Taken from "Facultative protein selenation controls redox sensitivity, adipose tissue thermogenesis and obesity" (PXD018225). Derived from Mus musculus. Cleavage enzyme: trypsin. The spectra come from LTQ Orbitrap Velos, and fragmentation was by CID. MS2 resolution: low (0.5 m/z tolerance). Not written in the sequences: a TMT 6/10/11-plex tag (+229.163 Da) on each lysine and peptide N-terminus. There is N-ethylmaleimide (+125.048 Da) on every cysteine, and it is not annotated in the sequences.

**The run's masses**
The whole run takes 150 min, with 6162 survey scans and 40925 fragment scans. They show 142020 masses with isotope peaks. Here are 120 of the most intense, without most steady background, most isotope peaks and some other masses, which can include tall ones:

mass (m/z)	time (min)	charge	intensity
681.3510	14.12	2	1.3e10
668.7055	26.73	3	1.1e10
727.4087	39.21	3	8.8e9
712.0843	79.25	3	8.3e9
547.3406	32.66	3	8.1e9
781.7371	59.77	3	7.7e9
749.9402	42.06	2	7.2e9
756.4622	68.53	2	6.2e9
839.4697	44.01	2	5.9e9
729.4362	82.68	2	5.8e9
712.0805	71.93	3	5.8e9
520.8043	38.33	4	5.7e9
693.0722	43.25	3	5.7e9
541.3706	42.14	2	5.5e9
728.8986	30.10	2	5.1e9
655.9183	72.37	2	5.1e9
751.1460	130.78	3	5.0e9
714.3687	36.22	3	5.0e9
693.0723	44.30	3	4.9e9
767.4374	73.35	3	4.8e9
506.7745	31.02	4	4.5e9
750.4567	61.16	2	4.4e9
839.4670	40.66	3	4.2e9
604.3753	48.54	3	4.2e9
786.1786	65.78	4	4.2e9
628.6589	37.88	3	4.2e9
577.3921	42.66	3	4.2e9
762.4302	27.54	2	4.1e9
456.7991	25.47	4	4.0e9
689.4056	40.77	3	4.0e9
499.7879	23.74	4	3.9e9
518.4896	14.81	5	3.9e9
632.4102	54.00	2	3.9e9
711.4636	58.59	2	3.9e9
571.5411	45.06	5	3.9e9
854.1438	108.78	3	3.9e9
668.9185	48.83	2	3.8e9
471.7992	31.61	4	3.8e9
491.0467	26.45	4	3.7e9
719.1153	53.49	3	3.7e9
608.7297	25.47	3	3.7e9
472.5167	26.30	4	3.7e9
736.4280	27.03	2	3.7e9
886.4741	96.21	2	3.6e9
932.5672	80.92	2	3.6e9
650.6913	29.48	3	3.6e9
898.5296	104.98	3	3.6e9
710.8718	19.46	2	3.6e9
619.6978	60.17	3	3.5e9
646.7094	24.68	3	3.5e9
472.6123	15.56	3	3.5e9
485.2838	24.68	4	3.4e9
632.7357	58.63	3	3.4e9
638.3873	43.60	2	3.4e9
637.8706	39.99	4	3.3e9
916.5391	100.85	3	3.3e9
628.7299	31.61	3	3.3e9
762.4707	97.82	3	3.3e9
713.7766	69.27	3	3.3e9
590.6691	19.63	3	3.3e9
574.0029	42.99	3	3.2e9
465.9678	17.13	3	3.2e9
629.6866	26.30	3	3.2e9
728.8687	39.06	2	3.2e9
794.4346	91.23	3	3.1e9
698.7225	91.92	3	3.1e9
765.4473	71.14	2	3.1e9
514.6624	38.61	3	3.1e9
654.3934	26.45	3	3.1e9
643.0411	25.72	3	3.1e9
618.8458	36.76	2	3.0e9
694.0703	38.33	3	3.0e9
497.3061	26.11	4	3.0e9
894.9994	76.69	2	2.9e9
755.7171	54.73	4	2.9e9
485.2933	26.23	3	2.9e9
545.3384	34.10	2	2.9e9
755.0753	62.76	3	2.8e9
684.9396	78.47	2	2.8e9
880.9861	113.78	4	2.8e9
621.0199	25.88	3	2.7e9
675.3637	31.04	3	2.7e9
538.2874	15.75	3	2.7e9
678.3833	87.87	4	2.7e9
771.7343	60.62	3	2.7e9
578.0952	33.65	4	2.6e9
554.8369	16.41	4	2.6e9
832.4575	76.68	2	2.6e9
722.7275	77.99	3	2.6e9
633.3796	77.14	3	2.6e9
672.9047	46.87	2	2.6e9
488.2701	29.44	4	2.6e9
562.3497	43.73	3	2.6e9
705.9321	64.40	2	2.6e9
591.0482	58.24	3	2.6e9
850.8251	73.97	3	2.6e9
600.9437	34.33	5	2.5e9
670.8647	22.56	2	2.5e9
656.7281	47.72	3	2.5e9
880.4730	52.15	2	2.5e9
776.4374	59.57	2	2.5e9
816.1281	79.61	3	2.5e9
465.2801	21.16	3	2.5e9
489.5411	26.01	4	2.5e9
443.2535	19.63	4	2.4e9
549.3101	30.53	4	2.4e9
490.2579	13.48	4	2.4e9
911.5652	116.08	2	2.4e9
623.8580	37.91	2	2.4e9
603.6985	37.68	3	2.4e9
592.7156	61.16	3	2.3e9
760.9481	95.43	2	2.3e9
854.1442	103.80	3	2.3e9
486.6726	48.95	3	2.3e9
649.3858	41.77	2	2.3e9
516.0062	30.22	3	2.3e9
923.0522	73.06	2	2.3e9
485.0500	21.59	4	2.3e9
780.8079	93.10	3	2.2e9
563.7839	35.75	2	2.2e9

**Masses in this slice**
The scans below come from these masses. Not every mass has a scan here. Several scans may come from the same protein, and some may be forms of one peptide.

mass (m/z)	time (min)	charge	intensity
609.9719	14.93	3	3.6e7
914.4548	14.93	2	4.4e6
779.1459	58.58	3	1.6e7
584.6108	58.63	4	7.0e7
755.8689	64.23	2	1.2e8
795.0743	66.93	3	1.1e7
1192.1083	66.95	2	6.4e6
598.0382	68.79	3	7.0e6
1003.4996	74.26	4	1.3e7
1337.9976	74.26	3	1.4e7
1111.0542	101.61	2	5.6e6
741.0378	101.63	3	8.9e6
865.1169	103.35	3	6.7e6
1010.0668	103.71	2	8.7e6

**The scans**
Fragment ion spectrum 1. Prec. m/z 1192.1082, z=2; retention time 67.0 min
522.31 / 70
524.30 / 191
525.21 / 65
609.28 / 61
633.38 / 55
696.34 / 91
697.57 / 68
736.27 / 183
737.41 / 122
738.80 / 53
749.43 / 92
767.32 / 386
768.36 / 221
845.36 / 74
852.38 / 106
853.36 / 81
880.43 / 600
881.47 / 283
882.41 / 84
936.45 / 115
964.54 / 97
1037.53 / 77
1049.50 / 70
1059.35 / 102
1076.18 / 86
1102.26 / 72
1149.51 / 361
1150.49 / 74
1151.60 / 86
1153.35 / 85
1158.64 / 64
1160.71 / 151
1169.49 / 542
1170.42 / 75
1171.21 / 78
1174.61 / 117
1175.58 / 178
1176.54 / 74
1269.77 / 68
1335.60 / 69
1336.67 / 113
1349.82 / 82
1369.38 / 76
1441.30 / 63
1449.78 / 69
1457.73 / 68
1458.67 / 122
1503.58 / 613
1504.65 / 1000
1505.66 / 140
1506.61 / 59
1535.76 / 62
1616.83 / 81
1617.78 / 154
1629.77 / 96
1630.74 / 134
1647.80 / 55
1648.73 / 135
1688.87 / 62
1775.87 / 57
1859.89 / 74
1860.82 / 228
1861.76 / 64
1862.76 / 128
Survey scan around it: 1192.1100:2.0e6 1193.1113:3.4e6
Fragment ions:
522.31 → b2
524.30 → y4
525.21 → y4 iso1
609.28 → b3
696.34 → b4
736.27 → y6
749.43 → b5-H2O
767.32 → b5
768.36 → b5 iso1
852.38 → a6
880.43 → b6
881.47 → b6 iso1
936.45 → y8
1037.53 → y9
1335.60 → y12
1503.58 → y14
1616.83 → y15
1629.77 → b14-H2O
1630.74 → b14-NH3
1647.80 → b14
1859.89 → b16
Proposed peptides:
  YESSALPAGQLTSLPDYAS(fo)R - probable
Source protein: Heat shock protein 75 kDa, mitochondrial (Trap1, Q9CQN1)

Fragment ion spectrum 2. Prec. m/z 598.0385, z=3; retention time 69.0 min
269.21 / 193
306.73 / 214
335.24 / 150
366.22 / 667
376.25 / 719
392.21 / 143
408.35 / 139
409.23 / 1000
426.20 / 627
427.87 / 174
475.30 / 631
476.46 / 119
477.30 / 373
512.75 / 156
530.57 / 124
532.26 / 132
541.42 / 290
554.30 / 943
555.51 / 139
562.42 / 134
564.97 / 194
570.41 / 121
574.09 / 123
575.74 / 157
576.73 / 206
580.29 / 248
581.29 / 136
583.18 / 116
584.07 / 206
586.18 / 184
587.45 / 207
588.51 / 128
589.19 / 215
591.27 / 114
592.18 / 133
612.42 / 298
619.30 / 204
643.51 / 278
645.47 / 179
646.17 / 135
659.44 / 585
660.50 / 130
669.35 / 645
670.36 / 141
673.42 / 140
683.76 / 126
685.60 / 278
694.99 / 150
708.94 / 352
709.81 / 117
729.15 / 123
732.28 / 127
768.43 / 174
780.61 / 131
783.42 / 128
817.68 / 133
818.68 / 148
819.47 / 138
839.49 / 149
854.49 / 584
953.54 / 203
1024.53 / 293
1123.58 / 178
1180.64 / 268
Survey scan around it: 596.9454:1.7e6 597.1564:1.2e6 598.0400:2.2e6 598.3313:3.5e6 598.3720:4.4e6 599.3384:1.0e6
Fragment ions:
306.73 → y3^2+
335.24 → y4^2+
376.25 → y1
475.30 → y2
476.46 → y2 iso1
477.30 → b6^2+
512.75 → b7^2+
592.18 → precursor-H2O^3+
612.42 → y3
659.44 → b10^2+
669.35 → y4
708.94 → b11^2+
768.43 → y5
783.42 → b4
839.49 → y6
854.49 → b5
953.54 → b6
1024.53 → b7
1123.58 → b8
1180.64 → b9
Proposed peptides:
  VLCLAVAVGHVK - confident
Source protein: Large ribosomal subunit protein uL1 (Rpl10a, P53026)

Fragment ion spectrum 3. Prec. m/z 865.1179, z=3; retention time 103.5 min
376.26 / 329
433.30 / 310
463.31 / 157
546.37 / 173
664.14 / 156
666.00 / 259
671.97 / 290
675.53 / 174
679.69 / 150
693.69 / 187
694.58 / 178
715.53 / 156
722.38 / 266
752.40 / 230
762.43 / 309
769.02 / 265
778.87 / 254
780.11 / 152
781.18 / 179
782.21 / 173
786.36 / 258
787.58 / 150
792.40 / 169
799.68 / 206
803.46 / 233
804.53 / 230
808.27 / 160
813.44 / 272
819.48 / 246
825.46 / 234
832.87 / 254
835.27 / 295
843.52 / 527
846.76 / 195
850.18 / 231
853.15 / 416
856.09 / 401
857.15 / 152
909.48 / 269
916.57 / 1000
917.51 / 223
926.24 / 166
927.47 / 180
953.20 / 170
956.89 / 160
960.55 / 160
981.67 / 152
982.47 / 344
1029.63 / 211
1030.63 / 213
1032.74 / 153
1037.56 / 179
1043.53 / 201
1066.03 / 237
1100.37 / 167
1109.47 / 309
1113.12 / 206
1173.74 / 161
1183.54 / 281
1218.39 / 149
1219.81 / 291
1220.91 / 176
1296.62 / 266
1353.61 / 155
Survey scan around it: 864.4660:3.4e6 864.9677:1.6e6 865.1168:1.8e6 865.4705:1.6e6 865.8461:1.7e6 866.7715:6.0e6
Fragment ions:
376.26 → y1
463.31 → y2
666.00 → b10^2+
722.38 → b11^2+
762.43 → y4
778.87 → b12^2+
825.46 → b5-H2O
832.87 → y12^2+
843.52 → b5
909.48 → y5
916.57 → b14^2+
1029.63 → b7
1030.63 → b15^2+
1037.56 → y6
1066.03 → b16^2+
1109.47 → b17^2+
Proposed peptides:
  NQELESVDEGLLQFCASK - probable
Source protein: Rab3 GTPase-activating protein non-catalytic subunit (Rab3gap2, Q8BMG7)

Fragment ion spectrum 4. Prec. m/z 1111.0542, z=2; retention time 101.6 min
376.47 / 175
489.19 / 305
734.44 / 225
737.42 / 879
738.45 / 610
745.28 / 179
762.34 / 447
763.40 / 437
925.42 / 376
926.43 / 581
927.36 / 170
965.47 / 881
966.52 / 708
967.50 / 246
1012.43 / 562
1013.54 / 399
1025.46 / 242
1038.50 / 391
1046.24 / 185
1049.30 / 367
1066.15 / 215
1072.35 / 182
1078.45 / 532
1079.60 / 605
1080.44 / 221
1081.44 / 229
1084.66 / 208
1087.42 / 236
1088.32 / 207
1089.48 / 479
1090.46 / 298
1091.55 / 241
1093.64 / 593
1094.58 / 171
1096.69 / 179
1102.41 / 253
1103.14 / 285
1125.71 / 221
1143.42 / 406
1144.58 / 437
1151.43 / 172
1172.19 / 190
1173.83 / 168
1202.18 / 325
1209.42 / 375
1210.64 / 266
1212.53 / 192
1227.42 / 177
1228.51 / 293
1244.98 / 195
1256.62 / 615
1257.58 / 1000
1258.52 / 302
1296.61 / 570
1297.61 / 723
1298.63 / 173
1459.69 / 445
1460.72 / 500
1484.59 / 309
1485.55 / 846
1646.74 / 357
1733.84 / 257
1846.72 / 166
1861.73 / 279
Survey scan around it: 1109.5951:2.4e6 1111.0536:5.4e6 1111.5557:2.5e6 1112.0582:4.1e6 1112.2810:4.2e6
Fragment ions:
489.19 → b2
734.44 → a4
737.42 → y4
745.28 → b4-NH3
762.34 → b4
925.42 → b5
965.47 → y5
1012.43 → b6
1013.54 → b6 iso1
1078.45 → y6
1143.42 → b7
1209.42 → y7
1256.62 → b8
1296.61 → y8
1459.69 → y9
1460.72 → y9 iso1
1484.59 → b9
Proposed peptides:
  MQSWYSMLCPTYK - confident
Source protein: Protein Aster-A (Gramd1a, Q8VEF1)

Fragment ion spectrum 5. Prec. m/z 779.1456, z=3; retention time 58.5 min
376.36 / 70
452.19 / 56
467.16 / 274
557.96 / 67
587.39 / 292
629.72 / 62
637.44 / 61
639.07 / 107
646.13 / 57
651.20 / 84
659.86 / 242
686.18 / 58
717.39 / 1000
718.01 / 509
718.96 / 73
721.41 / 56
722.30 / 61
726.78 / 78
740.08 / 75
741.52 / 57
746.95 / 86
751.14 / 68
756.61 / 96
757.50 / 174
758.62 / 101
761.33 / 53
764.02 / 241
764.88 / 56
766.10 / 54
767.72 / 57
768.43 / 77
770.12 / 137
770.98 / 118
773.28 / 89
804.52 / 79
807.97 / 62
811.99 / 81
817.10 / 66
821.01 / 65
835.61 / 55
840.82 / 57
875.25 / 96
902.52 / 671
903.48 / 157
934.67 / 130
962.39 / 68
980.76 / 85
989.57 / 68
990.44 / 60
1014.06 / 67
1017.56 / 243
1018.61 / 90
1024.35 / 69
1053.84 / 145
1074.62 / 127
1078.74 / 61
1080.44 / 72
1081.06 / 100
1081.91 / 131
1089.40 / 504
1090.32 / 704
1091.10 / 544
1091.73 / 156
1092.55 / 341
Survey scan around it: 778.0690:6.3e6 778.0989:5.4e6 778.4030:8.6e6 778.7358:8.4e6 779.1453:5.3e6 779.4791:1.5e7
Fragment ions:
376.36 → y1
587.39 → y3 or y8^2+
659.86 → b7^2+
717.39 → y10^2+
875.25 → b11^2+
902.52 → b4
903.48 → b4 iso1
980.76 → b13^2+
1017.56 → y7
1018.61 → y7 iso1
Proposed peptides:
  SKLDFLRPFSVPNK - probable
Source protein: Proteasome subunit beta type-7 (Psmb7, P70195)

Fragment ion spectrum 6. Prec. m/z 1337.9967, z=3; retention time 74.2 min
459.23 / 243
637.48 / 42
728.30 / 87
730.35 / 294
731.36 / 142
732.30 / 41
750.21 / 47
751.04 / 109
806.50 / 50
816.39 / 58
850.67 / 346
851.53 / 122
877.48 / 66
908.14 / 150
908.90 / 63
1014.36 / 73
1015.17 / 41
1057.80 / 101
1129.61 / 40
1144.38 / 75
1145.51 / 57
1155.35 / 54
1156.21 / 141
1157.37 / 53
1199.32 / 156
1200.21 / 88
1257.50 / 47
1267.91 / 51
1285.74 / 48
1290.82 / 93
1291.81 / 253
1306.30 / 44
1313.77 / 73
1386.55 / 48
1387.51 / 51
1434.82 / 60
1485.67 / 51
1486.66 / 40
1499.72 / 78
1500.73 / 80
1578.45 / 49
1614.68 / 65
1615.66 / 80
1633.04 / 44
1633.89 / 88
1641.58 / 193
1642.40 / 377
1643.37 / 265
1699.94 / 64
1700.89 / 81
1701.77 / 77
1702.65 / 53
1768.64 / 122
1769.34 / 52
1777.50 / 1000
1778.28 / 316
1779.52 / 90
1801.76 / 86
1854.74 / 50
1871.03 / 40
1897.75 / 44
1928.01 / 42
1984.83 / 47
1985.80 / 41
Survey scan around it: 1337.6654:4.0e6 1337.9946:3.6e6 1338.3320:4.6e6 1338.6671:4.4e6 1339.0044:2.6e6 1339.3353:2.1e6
Fragment ions:
459.23 → b3
637.48 → y10^2+
728.30 → b6
730.35 → y7
731.36 → y7 iso1
850.67 → y14^2+
908.14 → y15^2+
1057.80 → y18^2+
1144.38 → b10
1145.51 → b10 iso1
1199.32 → y21^2+
1257.50 → b11
1386.55 → b12
1387.51 → b12 iso1
1485.67 → b13
1486.66 → b13 iso1
1499.72 → y12
1500.73 → y12 iso1
1614.68 → b14
1615.66 → b14 iso1
1641.58 → b28^2+
1642.40 → y29^2+
1768.64 → y32-NH3^2+
1897.75 → b17
1984.83 → b18
1985.80 → b18 iso1
Proposed peptides:
  GGDPGDEMGVLEVESPVSPDDSLPEKADGTVNSPR via the M+1 peak - possible
  GGDPGDEMGVLEVESPVSPDDSLPEKADGTVN(deam)SPR - unlikely
Source protein: TBC1 domain family member 4 (Tbc1d4, Q8BYJ6)

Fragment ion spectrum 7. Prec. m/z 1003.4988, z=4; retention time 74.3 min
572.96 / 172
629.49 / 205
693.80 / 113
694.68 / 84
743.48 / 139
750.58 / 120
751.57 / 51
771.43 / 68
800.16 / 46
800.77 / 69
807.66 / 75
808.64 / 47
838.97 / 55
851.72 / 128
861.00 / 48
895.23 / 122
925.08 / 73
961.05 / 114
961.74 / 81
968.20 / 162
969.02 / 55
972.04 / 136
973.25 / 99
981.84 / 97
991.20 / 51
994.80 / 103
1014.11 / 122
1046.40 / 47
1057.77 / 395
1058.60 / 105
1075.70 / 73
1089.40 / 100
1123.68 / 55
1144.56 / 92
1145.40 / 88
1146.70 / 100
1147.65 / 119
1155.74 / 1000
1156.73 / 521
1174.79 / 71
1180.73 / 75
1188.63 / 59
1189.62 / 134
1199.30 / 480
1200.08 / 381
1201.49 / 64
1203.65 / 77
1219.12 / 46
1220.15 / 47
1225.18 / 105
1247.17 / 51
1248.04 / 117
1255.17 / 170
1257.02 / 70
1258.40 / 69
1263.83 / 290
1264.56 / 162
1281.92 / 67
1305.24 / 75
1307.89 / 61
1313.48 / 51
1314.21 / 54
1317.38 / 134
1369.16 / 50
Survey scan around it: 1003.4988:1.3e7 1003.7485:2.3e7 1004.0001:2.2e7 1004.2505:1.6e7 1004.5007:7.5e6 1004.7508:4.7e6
Fragment ions:
572.96 → b10^2+
629.49 → b11^2+
750.58 → y12^2+
1014.11 → y17^2+
1057.77 → y18^2+
1144.56 → b10
1146.70 → y20-H2O^2+ or y31-H2O^3+
1155.74 → y20^2+
1199.30 → y21^2+
1263.83 → y22^2+
Proposed peptides:
  GGDPGDEMGVLEVESPVSPDDSLPEKADGTVNSPR - possible
Source protein: TBC1 domain family member 4 (Tbc1d4, Q8BYJ6), if the peptide is right

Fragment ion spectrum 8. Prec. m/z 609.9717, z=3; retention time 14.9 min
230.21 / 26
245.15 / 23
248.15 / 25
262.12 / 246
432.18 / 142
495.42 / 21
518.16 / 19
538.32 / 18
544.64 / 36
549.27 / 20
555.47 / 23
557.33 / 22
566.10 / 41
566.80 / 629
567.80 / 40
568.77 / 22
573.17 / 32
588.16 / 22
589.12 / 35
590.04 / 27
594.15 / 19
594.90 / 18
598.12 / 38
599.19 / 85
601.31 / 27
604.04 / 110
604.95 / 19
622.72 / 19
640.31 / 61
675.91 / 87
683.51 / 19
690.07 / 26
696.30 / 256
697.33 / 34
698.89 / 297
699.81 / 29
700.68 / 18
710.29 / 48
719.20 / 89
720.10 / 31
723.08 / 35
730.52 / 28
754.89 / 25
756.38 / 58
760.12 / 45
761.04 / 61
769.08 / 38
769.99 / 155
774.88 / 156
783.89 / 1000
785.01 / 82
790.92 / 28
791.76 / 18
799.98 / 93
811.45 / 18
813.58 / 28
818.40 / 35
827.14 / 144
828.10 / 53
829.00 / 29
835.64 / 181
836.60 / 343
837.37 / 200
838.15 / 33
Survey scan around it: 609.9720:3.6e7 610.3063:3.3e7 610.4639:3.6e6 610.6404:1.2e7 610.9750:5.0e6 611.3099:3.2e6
Fragment ions:
245.15 → y2-NH3
262.12 → y2
432.18 → b2
549.27 → y5
566.80 → b5^2+
604.04 → precursor-H2O^3+
640.31 → b6^2+
675.91 → b7^2+
696.30 → y6
697.33 → y6 iso1
698.89 → y9^2+
719.20 → b8^2+
756.38 → y10^2+
774.88 → b9-H2O^2+
783.89 → b9^2+
827.14 → b10^2+
Proposed peptides:
  SDCKDFASESR - confident
Source protein: Heat shock protein 75 kDa, mitochondrial (Trap1, Q9CQN1)

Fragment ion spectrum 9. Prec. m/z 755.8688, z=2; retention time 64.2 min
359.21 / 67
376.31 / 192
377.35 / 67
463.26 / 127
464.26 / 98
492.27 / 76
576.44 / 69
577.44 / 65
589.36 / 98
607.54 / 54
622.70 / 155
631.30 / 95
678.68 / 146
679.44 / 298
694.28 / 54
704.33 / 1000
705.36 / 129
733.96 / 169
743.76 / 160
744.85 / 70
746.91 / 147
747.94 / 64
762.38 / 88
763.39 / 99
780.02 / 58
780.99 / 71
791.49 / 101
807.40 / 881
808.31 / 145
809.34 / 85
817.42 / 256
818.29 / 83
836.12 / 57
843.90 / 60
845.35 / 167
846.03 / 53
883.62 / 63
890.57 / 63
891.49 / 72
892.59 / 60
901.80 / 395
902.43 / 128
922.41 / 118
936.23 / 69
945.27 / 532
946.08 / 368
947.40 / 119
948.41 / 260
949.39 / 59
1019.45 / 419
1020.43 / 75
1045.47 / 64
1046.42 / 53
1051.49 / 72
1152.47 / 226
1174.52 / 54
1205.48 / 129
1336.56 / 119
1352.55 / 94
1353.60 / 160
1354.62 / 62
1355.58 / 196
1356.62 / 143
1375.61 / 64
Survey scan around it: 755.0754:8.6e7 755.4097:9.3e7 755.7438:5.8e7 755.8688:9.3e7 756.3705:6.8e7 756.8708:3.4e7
Fragment ions:
359.21 → b1
492.27 → y3
589.36 → b3
694.28 → y5
704.33 → b4
705.36 → b4 iso1
746.91 → precursor-H2O^2+
807.40 → y6
808.31 → y6 iso1
817.42 → b5
818.29 → b5 iso1
922.41 → y7
948.41 → b6
949.39 → b6 iso1
1019.45 → b7
1020.43 → b7 iso1
1051.49 → y8
1152.47 → y9
1205.48 → b8
1336.56 → b9
Proposed peptides:
  ETEDLMAWMR - confident
Source protein: Heat shock protein 75 kDa, mitochondrial (Trap1, Q9CQN1)

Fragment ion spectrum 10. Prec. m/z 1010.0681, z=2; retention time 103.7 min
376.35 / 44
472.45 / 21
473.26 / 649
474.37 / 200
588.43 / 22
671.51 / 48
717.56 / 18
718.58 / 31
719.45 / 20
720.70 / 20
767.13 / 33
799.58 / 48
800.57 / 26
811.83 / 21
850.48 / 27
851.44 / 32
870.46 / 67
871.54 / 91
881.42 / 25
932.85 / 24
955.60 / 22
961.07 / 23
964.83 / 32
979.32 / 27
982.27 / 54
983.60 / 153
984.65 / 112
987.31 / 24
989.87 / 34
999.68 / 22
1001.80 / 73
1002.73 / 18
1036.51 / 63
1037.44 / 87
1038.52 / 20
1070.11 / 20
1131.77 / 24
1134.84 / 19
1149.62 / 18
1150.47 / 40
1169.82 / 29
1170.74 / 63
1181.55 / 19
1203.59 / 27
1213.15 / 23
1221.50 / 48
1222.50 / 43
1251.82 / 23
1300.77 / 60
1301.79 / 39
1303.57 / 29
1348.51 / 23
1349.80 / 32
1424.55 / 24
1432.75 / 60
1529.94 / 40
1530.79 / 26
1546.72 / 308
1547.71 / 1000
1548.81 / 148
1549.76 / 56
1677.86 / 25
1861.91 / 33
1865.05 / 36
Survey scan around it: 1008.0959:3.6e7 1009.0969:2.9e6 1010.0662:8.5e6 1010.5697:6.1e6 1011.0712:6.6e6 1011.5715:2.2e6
Fragment ions:
376.35 → y1
473.26 → y2
474.37 → y2 iso1
588.43 → y3
671.51 → b4
799.58 → b5
800.57 → b5 iso1
850.48 → y5
870.46 → b6
955.60 → a7
983.60 → b7
984.65 → b7 iso1
1036.51 → y6
1149.62 → y7
1169.82 → b8
1203.59 → y8-NH3
1300.77 → b9
1301.79 → b9 iso1
1546.72 → b11
Proposed peptides:
  INTLQAIWMMDPK - confident
Source protein: Heat shock protein 75 kDa, mitochondrial (Trap1, Q9CQN1)

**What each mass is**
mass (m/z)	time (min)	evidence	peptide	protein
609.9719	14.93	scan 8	SDCKDFASESR	Trap1
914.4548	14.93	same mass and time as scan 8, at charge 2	SDCKDFASESR	Trap1
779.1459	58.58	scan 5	SKLDFLRPFSVPNK	Psmb7
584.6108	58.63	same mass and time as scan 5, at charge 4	SKLDFLRPFSVPNK	Psmb7
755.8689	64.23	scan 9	ETEDLMAWMR	Trap1
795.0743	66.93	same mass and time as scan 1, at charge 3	YESSALPAGQLTSLPDYAS(fo)R	Trap1
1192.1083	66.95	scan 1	YESSALPAGQLTSLPDYAS(fo)R	Trap1
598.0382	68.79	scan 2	VLCLAVAVGHVK	Rpl10a
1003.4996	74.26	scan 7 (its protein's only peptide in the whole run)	GGDPGDEMGVLEVESPVSPDDSLPEKADGTVNSPR (uncertain)	Tbc1d4, if the peptide is right (rests on one peptide)
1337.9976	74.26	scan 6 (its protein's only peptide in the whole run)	GGDPGDEMGVLEVESPVSPDDSLPEKADGTVNSPR via the M+1 peak (uncertain)	Tbc1d4 (rests on one peptide)
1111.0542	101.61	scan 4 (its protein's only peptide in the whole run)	MQSWYSMLCPTYK	Gramd1a (rests on one peptide)
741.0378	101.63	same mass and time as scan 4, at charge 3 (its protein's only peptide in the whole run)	MQSWYSMLCPTYK	Gramd1a (rests on one peptide)
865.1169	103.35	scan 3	NQELESVDEGLLQFCASK	Rab3gap2
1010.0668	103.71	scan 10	INTLQAIWMMDPK	Trap1

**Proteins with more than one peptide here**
- Scans 1, 8, 9 and 10: 4 peptides of Heat shock protein 75 kDa, mitochondrial (Trap1, Q9CQN1). These scans cover residues 261-271, 294-306, 472-491 and 580-589 of its 706 residues.